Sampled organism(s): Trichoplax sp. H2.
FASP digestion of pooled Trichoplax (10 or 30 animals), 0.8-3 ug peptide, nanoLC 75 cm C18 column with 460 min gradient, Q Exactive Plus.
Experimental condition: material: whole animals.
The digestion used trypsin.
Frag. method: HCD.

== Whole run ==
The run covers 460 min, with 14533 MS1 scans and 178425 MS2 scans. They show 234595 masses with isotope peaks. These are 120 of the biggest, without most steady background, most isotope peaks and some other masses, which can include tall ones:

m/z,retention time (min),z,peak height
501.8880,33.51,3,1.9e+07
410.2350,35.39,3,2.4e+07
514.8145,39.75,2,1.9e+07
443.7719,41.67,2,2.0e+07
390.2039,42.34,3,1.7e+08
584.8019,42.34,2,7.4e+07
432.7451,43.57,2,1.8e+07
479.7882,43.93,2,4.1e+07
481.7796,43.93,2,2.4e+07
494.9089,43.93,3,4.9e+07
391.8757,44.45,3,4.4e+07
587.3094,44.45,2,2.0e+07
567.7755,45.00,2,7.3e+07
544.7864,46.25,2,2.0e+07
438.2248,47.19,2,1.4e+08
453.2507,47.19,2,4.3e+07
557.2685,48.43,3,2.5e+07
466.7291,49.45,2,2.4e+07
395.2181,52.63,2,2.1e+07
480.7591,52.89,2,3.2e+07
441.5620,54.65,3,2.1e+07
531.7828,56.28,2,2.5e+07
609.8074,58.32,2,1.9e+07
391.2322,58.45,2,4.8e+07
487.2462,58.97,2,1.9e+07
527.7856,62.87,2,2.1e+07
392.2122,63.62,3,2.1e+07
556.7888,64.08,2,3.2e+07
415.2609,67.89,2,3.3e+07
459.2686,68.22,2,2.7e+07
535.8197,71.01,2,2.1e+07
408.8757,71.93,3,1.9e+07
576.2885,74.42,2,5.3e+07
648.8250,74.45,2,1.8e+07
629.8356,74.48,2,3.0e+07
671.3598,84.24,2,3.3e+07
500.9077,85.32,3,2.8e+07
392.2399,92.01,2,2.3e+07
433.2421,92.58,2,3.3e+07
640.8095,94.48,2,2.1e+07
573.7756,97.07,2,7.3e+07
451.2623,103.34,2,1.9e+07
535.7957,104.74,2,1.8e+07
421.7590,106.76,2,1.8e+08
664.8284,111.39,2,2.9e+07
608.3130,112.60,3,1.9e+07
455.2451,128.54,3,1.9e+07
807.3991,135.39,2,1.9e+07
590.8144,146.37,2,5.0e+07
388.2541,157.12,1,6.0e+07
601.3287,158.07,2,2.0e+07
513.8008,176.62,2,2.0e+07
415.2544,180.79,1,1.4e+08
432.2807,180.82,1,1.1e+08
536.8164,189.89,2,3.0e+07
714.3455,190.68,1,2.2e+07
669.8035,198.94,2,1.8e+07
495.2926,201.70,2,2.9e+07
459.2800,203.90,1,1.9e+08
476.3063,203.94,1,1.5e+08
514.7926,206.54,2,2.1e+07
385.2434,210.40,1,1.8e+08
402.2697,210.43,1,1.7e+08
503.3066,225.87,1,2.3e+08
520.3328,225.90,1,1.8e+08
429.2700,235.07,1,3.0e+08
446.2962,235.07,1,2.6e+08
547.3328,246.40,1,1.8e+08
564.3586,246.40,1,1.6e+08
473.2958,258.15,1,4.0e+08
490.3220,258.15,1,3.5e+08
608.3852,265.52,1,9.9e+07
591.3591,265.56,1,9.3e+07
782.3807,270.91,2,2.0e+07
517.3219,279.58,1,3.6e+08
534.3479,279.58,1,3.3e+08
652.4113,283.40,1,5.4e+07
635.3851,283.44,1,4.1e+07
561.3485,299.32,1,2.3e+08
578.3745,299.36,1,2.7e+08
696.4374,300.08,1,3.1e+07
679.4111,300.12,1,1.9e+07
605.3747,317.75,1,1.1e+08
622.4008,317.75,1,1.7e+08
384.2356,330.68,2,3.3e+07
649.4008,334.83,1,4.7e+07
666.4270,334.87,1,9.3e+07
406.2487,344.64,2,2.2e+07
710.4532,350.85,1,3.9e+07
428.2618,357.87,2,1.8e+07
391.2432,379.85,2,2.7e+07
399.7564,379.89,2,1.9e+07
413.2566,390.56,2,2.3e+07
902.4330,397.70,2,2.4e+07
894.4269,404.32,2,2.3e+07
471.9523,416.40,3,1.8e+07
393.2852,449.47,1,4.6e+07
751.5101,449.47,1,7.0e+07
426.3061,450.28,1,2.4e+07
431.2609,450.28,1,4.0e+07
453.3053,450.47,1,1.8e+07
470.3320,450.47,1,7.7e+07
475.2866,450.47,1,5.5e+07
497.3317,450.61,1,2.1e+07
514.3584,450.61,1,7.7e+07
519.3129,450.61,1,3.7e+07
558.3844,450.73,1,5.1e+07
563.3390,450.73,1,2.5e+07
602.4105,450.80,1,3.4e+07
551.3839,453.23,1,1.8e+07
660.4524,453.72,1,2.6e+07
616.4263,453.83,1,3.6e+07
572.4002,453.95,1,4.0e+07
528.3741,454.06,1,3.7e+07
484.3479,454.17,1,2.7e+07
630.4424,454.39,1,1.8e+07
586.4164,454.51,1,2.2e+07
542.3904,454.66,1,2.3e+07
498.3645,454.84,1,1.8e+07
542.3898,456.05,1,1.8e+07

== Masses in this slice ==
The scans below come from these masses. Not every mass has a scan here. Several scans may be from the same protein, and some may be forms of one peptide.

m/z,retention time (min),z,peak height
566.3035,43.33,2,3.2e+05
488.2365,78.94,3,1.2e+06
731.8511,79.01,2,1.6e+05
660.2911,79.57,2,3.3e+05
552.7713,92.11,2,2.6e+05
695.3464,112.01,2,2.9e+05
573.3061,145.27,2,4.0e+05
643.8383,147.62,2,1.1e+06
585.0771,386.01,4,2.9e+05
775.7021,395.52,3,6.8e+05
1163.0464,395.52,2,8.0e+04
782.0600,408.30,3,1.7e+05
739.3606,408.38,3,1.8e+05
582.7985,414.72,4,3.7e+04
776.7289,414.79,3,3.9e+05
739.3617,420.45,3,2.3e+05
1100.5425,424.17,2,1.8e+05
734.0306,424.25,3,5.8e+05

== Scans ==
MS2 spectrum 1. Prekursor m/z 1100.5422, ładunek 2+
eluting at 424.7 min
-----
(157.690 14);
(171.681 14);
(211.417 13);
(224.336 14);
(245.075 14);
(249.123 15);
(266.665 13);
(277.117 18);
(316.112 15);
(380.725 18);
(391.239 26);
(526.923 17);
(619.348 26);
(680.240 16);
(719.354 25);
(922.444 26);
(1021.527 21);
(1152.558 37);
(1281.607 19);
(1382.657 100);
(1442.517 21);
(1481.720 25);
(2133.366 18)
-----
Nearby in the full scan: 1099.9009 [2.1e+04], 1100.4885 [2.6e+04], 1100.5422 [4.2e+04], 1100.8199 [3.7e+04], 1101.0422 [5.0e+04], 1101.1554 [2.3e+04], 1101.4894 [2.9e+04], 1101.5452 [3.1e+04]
Shortlist:
#1 VTFEELVTEMVTSDVELMK (confidence 0.90)
Protein: GDP-mannose 4,6 dehydratase (TRIADDRAFT_50808, B3S7D6, Trichoplax adhaerens)
Annotation: 249.123 int(TF), 277.117 int(FE), 391.239 y3, 619.348 y5, 719.354 b6, 922.444 y8, 1021.527 y9, 1152.558 y10, 1281.607 y11, 1382.657 y12, 1481.720 y13

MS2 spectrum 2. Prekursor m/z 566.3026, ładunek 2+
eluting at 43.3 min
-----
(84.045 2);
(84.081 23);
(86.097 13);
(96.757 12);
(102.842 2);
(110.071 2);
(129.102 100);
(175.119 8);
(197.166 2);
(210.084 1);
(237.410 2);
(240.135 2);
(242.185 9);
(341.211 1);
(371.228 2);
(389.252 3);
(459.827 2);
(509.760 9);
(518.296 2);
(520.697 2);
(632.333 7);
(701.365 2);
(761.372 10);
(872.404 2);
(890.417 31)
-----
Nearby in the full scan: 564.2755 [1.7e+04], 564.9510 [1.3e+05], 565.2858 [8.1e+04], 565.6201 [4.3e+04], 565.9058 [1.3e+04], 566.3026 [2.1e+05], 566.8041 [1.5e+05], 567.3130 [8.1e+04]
Shortlist:
#1 LKEENETLR (confidence 0.99)
Protein: Leucine zipper transcription factor-like protein 1 (TRIADDRAFT_53552, B3RPI2, Trichoplax adhaerens)
Annotation: 84.045 Imm-E-H2O, 84.081 Imm-K-NH3, 86.097 Imm-L/I, 175.119 y1, 242.185 b2, 371.228 b3, 389.252 y3, 509.760 y8²⁺, 518.296 y4, 632.333 y5, 761.372 y6, 872.404 y7-H2O, 890.417 y7

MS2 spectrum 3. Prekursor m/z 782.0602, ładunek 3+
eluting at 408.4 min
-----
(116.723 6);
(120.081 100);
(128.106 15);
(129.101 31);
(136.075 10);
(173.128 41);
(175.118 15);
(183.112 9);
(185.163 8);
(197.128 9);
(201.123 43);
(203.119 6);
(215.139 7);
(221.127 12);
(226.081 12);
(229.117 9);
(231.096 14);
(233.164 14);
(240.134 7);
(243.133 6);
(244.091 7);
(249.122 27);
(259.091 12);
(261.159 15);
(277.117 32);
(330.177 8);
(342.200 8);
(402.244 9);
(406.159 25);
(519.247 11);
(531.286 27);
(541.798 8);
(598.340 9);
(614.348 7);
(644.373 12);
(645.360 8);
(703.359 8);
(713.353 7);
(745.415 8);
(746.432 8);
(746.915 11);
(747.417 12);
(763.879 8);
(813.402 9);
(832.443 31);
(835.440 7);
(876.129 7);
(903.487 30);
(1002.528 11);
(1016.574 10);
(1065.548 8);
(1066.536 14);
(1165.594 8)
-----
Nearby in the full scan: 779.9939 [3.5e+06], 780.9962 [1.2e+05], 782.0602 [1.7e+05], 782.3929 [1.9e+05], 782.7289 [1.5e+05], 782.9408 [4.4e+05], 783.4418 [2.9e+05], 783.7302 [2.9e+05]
Shortlist:
#1 VTFEELVTEMVTSDVELM(ox)KK (confidence 0.90)
Protein: GDP-mannose 4,6 dehydratase (TRIADDRAFT_50808, B3S7D6, Trichoplax adhaerens)
Annotation: 120.081 Imm-F, 129.101 y1-H2O, 173.128 a2, 183.112 b2-H2O, 201.123 b2, 330.177 b3-H2O, 342.200 int(ELV), 406.159 int(FEE), 713.353 y12²⁺, 745.415 y6-H2O, 763.879 y13²⁺, 813.402 y14²⁺, 1066.536 y9, 1165.594 y10

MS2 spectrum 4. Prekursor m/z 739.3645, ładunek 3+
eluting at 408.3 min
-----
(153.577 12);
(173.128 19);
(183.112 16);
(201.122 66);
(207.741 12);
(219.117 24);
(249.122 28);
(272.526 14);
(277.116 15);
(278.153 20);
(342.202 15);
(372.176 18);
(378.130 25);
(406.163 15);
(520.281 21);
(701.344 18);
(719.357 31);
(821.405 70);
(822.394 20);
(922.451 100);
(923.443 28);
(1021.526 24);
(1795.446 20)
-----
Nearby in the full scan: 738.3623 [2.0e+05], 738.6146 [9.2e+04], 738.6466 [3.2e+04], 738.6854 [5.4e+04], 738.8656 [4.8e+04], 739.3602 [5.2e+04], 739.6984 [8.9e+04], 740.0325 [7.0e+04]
Relative to scan 1, the neutral mass is about 16.00 Da heavier. Recurring here: that scan's b6, y8 and y9.
Shortlist:
#1 VTFEELVTEM(ox)VTSDVELMK (confidence 0.90)
Protein: GDP-mannose 4,6 dehydratase (TRIADDRAFT_50808, B3S7D6, Trichoplax adhaerens)
Annotation: 173.128 a2, 183.112 b2-H2O, 201.122 b2, 249.122 int(TF), 277.116 int(FE), 278.153 y2, 342.202 int(ELV), 372.176 int(EEL), 378.130 int(TEM(ox)), 520.281 y4, 701.344 b6-H2O, 719.357 b6, 821.405 y7, 922.451 y8, 1021.526 y9

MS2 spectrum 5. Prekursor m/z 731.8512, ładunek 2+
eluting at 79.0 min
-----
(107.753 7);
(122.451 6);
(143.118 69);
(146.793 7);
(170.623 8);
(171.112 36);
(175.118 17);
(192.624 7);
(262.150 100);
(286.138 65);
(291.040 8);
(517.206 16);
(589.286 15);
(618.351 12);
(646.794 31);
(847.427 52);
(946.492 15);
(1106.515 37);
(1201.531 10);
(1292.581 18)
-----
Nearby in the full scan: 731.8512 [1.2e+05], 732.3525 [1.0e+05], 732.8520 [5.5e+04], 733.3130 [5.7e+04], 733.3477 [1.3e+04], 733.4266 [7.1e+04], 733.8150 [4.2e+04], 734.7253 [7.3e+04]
Shortlist:
#1 AVDAC(cam)VNDLKDSR (confidence 0.99)
Protein: Leucine zipper transcription factor-like protein 1 (TRIADDRAFT_53552, B3RPI2, Trichoplax adhaerens)
Annotation: 143.118 a2, 171.112 b2, 175.118 y1, 262.150 y2, 286.138 b3, 517.206 b5, 589.286 y10²⁺, 618.351 y5, 646.794 y11²⁺, 847.427 y7, 946.492 y8, 1106.515 y9, 1201.531 b11, 1292.581 y11

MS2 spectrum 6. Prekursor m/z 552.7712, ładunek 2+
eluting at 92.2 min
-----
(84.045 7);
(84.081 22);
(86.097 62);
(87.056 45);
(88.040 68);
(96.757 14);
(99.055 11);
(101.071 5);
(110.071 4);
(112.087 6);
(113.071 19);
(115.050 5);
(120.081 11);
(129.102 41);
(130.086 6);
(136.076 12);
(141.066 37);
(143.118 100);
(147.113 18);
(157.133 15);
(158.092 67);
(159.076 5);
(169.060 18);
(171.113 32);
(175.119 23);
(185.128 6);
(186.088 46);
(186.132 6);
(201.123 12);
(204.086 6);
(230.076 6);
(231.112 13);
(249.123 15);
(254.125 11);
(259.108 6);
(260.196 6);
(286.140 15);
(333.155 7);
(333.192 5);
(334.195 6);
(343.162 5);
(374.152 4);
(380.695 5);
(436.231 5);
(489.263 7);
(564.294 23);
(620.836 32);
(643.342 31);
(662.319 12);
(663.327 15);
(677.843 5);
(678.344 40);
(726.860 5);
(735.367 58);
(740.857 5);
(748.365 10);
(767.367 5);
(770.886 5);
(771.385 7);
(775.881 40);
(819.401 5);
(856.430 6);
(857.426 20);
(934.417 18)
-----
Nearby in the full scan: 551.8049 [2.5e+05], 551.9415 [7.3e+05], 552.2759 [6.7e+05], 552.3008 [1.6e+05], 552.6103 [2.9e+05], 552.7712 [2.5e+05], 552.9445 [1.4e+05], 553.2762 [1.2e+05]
Relative to scan 5, the neutral mass is about 358.16 Da lighter. Shared peaks include that scan's b2 and b3. Moved by the same mass: scan 5's y5 to 260.196 (y2 here), y7 to 489.263 (y4 here), y9 to 748.365 (y6 here).
Shortlist:
#1 AVDAC(cam)VNDLK (confidence 0.99)
Protein: Leucine zipper transcription factor-like protein 1 (TRIADDRAFT_53552, B3RPI2, Trichoplax adhaerens)
Annotation: 84.081 Imm-K-NH3, 86.097 Imm-L/I, 87.056 Imm-N, 88.040 Imm-D, 129.102 y1-H2O, 130.086 y1-NH3, 143.118 a2, 147.113 y1, 171.113 b2, 260.196 y2, 286.140 b3, 343.162 int(NDL), 489.263 y4, 748.365 y6, 819.401 y7

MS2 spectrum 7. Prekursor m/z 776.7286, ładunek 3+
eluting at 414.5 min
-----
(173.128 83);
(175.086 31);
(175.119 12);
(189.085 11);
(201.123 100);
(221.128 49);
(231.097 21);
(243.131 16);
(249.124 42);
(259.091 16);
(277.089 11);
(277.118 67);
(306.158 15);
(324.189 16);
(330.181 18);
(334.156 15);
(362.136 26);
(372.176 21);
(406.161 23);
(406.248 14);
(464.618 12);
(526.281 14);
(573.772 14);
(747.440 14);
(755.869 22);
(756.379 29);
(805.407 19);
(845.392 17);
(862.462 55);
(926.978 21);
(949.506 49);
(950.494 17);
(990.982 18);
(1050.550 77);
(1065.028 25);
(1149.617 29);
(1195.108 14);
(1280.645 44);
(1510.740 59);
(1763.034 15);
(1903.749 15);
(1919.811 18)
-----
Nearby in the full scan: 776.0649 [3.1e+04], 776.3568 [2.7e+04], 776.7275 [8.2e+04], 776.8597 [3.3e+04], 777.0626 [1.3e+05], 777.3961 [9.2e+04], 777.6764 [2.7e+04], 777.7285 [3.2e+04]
Compared with scan 3, the neutral mass is about 15.99 Da lighter. Recurring here: that scan's b2. Moved by the same mass, divided by the ion's charge: that scan's y9 to 1050.550, y10 to 1149.617, y13²⁺ to 755.869, y14²⁺ to 805.407.
Shortlist:
#1 VTFEELVTEMVTSDVELMKK (confidence 0.99)
Protein: GDP-mannose 4,6 dehydratase (TRIADDRAFT_50808, B3S7D6, Trichoplax adhaerens)
Annotation: 173.128 a2, 189.085 int(TS), 201.123 b2, 221.128 int(TF-CO), 231.097 int(TE), 243.131 int(EL), 249.124 int(TF), 259.091 int(EE), 277.118 int(FE), 330.181 b3-H2O, 362.136 int(TEM), 372.176 int(EEL), 406.161 int(FEE), 406.248 y3, 747.440 y6, 755.869 y13²⁺, 805.407 y14²⁺, 862.462 y7, 949.506 y8, 990.982 y17²⁺, 1050.550 y9, 1149.617 y10, 1280.645 y11, 1510.740 y13

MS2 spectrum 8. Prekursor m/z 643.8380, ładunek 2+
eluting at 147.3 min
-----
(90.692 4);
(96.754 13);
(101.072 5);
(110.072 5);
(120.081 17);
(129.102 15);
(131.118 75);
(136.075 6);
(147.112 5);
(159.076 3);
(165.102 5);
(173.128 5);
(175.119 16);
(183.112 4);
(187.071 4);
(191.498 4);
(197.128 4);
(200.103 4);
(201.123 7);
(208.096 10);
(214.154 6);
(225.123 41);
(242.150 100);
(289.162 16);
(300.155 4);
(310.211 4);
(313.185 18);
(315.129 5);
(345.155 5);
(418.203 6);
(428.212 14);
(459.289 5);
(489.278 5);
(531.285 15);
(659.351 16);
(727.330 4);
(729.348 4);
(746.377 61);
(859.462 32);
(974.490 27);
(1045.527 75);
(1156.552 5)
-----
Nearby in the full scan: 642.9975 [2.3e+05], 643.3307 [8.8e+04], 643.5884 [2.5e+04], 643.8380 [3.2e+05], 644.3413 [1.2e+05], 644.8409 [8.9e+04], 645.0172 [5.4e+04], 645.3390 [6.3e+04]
Shortlist:
#1 LQADISQLENR (confidence 0.99)
Protein: Leucine zipper transcription factor-like protein 1 (TRIADDRAFT_53552, B3RPI2, Trichoplax adhaerens)
Annotation: 101.072 Imm-Q, 159.076 int(AD-CO), 173.128 int(IS-CO), 175.119 y1, 183.112 int(IS-H2O), 187.071 int(AD), 200.103 int(QA), 201.123 int(IS), 214.154 a2, 225.123 b2-NH3, 242.150 b2, 289.162 y2, 300.155 int(ADI), 313.185 b3, 315.129 int(QAD), 418.203 y3, 428.212 b4, 531.285 y4, 659.351 y5, 729.348 y6-NH3, 746.377 y6, 859.462 y7, 974.490 y8, 1045.527 y9, 1156.552 y10-NH3

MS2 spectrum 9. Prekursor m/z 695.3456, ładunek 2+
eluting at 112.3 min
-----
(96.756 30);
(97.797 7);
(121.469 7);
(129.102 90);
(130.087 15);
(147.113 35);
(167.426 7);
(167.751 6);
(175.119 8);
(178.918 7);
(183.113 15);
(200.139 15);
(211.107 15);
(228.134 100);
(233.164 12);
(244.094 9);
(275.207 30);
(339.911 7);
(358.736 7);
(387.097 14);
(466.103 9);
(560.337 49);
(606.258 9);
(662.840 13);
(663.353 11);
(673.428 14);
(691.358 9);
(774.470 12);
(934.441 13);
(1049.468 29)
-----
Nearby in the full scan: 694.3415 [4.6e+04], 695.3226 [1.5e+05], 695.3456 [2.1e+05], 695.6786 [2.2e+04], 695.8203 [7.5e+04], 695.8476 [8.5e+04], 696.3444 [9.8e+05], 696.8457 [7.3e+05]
Shortlist:
#1 INLDENSSQLEK (confidence 0.90)
Protein: Leucine zipper transcription factor-like protein 1 (TRIADDRAFT_53552, B3RPI2, Trichoplax adhaerens)
Annotation: 129.102 y1-H2O, 130.087 y1-NH3, 147.113 y1, 200.139 a2, 211.107 b2-NH3, 228.134 b2, 691.358 y6, 934.441 y8, 1049.468 y9

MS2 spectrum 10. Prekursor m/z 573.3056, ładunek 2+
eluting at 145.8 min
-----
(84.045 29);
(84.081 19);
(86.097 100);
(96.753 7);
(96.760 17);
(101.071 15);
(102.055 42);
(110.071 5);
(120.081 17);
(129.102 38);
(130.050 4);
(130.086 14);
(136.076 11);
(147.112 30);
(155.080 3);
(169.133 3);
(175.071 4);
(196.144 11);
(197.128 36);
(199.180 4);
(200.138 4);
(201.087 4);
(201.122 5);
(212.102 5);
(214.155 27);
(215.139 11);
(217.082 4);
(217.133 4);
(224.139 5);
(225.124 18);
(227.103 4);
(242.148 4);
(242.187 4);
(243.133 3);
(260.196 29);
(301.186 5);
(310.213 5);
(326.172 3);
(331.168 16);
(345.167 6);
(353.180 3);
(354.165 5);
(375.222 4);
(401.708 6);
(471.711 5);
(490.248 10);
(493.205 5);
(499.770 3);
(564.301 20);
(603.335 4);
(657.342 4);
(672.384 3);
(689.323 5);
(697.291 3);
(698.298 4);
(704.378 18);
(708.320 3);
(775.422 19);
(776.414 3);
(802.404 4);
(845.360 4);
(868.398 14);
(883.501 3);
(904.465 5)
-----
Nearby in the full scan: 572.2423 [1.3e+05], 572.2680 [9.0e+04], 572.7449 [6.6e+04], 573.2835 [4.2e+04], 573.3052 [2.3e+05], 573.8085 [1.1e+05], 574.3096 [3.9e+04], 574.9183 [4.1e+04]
Shortlist:
#1 QLEATIDDIK (confidence 0.99)
Protein: Leucine zipper transcription factor-like protein 1 (TRIADDRAFT_53552, B3RPI2, Trichoplax adhaerens)
Annotation: 84.045 Imm-E-H2O, 84.081 Imm-K-NH3, 86.097 Imm-L/I, 101.071 a1, 102.055 Imm-E, 129.102 y1-H2O, 130.086 y1-NH3, 147.112 y1, 197.128 int(TI-H2O), 201.087 int(EA), 214.155 a2, 215.139 int(TI), 224.139 b2-H2O, 225.124 b2-NH3, 242.148 b2, 242.187 y2-H2O, 243.133 int(LE), 260.196 y2, 353.180 b3-H2O, 354.165 b3-NH3, 375.222 y3, 490.248 y4, 564.301 prec-H2O²⁺, 603.335 y5, 704.378 y6, 775.422 y7, 868.398 b8-H2O, 904.465 y8

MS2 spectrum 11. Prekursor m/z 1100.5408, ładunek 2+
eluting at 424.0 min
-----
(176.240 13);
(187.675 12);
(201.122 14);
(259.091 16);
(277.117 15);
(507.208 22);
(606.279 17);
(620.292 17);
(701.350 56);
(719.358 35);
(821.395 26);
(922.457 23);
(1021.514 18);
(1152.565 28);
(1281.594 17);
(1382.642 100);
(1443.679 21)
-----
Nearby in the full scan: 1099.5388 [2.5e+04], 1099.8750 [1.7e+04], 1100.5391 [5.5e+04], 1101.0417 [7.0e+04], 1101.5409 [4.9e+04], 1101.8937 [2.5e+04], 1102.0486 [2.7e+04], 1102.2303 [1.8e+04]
Same precursor as scan 1. Shared peaks include that scan's b6, y8, y9, y10, y11 and y12.
Shortlist:
#1 VTFEELVTEMVTSDVELMK (confidence 0.99)
Protein: GDP-mannose 4,6 dehydratase (TRIADDRAFT_50808, B3S7D6, Trichoplax adhaerens)
Annotation: 201.122 b2, 259.091 int(EE), 277.117 int(FE), 606.279 b5, 701.350 b6-H2O, 719.358 b6, 821.395 y7, 922.457 y8, 1021.514 y9, 1152.565 y10, 1281.594 y11, 1382.642 y12

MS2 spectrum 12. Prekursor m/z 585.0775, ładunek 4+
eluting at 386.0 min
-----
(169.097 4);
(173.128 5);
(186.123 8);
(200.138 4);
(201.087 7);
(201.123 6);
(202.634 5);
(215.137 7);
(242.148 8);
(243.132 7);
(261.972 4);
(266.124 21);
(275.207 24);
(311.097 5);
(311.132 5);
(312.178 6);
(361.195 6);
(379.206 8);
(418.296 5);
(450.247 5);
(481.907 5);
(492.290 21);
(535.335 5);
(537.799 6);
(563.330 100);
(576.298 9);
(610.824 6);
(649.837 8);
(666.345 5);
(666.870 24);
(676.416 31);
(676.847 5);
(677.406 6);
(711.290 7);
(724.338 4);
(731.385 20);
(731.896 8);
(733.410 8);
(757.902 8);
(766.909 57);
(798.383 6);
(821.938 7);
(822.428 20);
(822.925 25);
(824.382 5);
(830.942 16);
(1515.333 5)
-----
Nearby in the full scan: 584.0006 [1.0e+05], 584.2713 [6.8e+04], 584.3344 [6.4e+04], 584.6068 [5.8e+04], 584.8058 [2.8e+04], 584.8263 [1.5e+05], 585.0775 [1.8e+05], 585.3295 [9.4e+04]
Shortlist:
#1 HQLLALQAELEQTKSELEKK picked at isotope +1 (confidence 0.99)
Protein: Leucine zipper transcription factor-like protein 1 (TRIADDRAFT_53552, B3RPI2, Trichoplax adhaerens)
Annotation: 201.087 int(AE), 215.137 int(EL-CO), 242.148 int(QL), 243.132 int(EL), 266.124 b2, 275.207 y2, 361.195 b3-H2O, 379.206 b3, 492.290 b4, 535.335 a5, 563.330 b5, 666.870 y11²⁺, 676.416 b6, 731.385 y12²⁺, 733.410 y6, 757.902 y13-H2O²⁺, 766.909 y13²⁺, 821.938 y14-H2O²⁺, 822.428 y14-NH3²⁺, 822.925 y14-NH3²⁺ isotope, 830.942 y14²⁺

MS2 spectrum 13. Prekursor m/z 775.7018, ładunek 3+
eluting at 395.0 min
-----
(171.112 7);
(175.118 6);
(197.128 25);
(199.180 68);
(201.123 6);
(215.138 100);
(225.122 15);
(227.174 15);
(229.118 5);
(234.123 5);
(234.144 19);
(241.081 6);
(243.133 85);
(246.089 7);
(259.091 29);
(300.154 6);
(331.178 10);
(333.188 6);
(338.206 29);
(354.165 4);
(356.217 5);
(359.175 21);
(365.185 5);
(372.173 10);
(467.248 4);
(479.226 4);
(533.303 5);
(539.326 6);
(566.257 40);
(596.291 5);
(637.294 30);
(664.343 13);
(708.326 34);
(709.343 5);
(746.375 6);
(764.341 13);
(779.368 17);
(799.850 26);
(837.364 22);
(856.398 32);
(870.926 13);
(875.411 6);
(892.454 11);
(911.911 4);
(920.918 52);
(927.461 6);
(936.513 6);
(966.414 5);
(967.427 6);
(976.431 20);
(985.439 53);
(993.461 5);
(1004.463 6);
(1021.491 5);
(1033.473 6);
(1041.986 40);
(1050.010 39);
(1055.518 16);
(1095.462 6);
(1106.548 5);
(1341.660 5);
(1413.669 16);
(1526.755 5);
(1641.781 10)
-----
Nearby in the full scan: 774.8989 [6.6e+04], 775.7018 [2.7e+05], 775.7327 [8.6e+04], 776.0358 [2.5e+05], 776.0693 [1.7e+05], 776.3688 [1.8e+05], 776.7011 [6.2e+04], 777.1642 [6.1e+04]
Shortlist:
#1 ELLEEIARFEEEEAASNMSK (confidence 0.99)
Protein: Leucine zipper transcription factor-like protein 1 (TRIADDRAFT_53552, B3RPI2, Trichoplax adhaerens)
Annotation: 215.138 a2, 225.122 b2-H2O, 234.144 y2, 241.081 int(EE-H2O), 243.133 b2, 246.089 int(NM), 259.091 int(EE), 338.206 b3-H2O, 354.165 int(LEE-H2O), 356.217 b3, 365.185 y3, 372.173 int(LEE), 467.248 b4-H2O, 479.226 y4, 566.257 y5, 596.291 b5-H2O, 637.294 y6, 708.326 y7, 764.341 y13²⁺, 799.850 y14²⁺, 856.398 y15²⁺, 911.911 y16-H2O²⁺, 920.918 y16²⁺, 936.513 b8-H2O, 966.414 y9, 976.431 y17-H2O²⁺, 985.439 y17²⁺, 1033.473 y18-NH3²⁺, 1041.986 y18²⁺, 1095.462 y10, 1341.660 b11-H2O
Likely co-fragmented peptide: IIGGMIVDIDDKYIDMSIASR [z=3] - 175.118 y1, 227.174 b2, 333.188 y3, 533.303 y5, 664.343 y6, 779.368 y7, 892.454 y8, 1055.518 y9, 1413.669 y12, 1641.781 y14

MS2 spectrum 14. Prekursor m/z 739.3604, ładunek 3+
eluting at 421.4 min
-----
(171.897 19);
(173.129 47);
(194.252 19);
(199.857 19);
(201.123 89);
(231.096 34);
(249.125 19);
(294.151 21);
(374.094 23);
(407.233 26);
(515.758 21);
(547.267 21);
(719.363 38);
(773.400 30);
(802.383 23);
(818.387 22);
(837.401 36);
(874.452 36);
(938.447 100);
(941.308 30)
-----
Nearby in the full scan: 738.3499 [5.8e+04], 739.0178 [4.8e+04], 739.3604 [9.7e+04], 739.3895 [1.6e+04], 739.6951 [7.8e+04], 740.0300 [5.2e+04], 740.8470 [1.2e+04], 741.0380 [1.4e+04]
Against scan 1, the neutral mass is about 15.99 Da heavier. The peaks in common include scan 1's b6. Moved by the same mass: that scan's y3 to 407.233, y8 to 938.447.
Shortlist:
#1 VTFEELVTEMVTSDVELM(ox)K (confidence 0.90)
Protein: GDP-mannose 4,6 dehydratase (TRIADDRAFT_50808, B3S7D6, Trichoplax adhaerens)
Annotation: 173.129 a2, 201.123 b2, 231.096 int(TE), 249.125 int(TF), 294.151 y2, 407.233 y3, 719.363 b6, 773.400 y7-CH4SO, 837.401 y7, 874.452 y8-CH4SO, 938.447 y8

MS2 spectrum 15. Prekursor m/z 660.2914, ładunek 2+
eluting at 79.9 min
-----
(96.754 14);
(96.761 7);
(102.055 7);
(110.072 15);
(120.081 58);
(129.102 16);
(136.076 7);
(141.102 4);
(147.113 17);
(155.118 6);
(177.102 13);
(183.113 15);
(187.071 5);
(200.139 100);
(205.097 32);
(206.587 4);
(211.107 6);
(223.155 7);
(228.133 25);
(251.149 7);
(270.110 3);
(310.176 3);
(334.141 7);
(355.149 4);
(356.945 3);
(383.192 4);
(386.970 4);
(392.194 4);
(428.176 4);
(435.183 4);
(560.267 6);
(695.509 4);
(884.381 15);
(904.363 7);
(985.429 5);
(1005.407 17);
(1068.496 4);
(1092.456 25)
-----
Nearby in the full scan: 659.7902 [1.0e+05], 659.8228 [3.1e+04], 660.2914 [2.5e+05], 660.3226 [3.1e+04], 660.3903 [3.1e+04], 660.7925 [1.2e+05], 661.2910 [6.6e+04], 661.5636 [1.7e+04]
Shortlist:
#1 FGETSQYNNMK picked at isotope +1 (confidence 0.99)
Protein: Leucine zipper transcription factor-like protein 1 (TRIADDRAFT_53552, B3RPI2, Trichoplax adhaerens)
Annotation: 102.055 Imm-E, 120.081 Imm-F, 129.102 y1-H2O, 136.076 Imm-Y, 147.113 y1, 177.102 a2, 205.097 b2, 334.141 b3, 392.194 y3, 435.183 b4, 884.381 y7, 985.429 y8

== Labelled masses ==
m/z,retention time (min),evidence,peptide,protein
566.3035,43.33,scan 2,LKEENETLR,Leucine zipper transcription factor-like protein 1 (B3RPI2)
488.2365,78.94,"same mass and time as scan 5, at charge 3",AVDAC(cam)VNDLKDSR,Leucine zipper transcription factor-like protein 1 (B3RPI2)
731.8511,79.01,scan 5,AVDAC(cam)VNDLKDSR,Leucine zipper transcription factor-like protein 1 (B3RPI2)
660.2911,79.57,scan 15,FGETSQYNNMK picked at isotope +1,Leucine zipper transcription factor-like protein 1 (B3RPI2)
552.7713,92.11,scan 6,AVDAC(cam)VNDLK,Leucine zipper transcription factor-like protein 1 (B3RPI2)
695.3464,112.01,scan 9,INLDENSSQLEK,Leucine zipper transcription factor-like protein 1 (B3RPI2)
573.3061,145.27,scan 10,QLEATIDDIK,Leucine zipper transcription factor-like protein 1 (B3RPI2)
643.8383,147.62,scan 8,LQADISQLENR,Leucine zipper transcription factor-like protein 1 (B3RPI2)
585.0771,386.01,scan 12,HQLLALQAELEQTKSELEKK picked at isotope +1,Leucine zipper transcription factor-like protein 1 (B3RPI2)
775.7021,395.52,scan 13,ELLEEIARFEEEEAASNMSK,Leucine zipper transcription factor-like protein 1 (B3RPI2)
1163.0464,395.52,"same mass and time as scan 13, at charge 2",ELLEEIARFEEEEAASNMSK,Leucine zipper transcription factor-like protein 1 (B3RPI2)
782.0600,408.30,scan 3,VTFEELVTEMVTSDVELM(ox)KK,"GDP-mannose 4,6 dehydratase (B3S7D6)"
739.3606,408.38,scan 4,VTFEELVTEM(ox)VTSDVELMK,"GDP-mannose 4,6 dehydratase (B3S7D6)"
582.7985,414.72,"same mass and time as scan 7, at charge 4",VTFEELVTEMVTSDVELMKK,"GDP-mannose 4,6 dehydratase (B3S7D6)"
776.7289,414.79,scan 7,VTFEELVTEMVTSDVELMKK,"GDP-mannose 4,6 dehydratase (B3S7D6)"
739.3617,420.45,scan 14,VTFEELVTEMVTSDVELM(ox)K,"GDP-mannose 4,6 dehydratase (B3S7D6)"
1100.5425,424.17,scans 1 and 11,VTFEELVTEMVTSDVELMK,"GDP-mannose 4,6 dehydratase (B3S7D6)"
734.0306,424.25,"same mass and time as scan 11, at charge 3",VTFEELVTEMVTSDVELMK,"GDP-mannose 4,6 dehydratase (B3S7D6)"

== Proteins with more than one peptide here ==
- Scans 1, 3, 4, 7, 11 and 14: 2 peptides of GDP-mannose 4,6 dehydratase (TRIADDRAFT_50808, B3S7D6, Trichoplax adhaerens). These scans cover residues 336-355 of its 359 residues.
- Scans 2, 5, 6, 8, 9, 10, 12, 13 and 15: 9 peptides of Leucine zipper transcription factor-like protein 1 (TRIADDRAFT_53552, B3RPI2, Trichoplax adhaerens). These scans cover residues 32-44, 99-129, 162-170, 200-209, 230-241 and 255-285 of its 309 residues.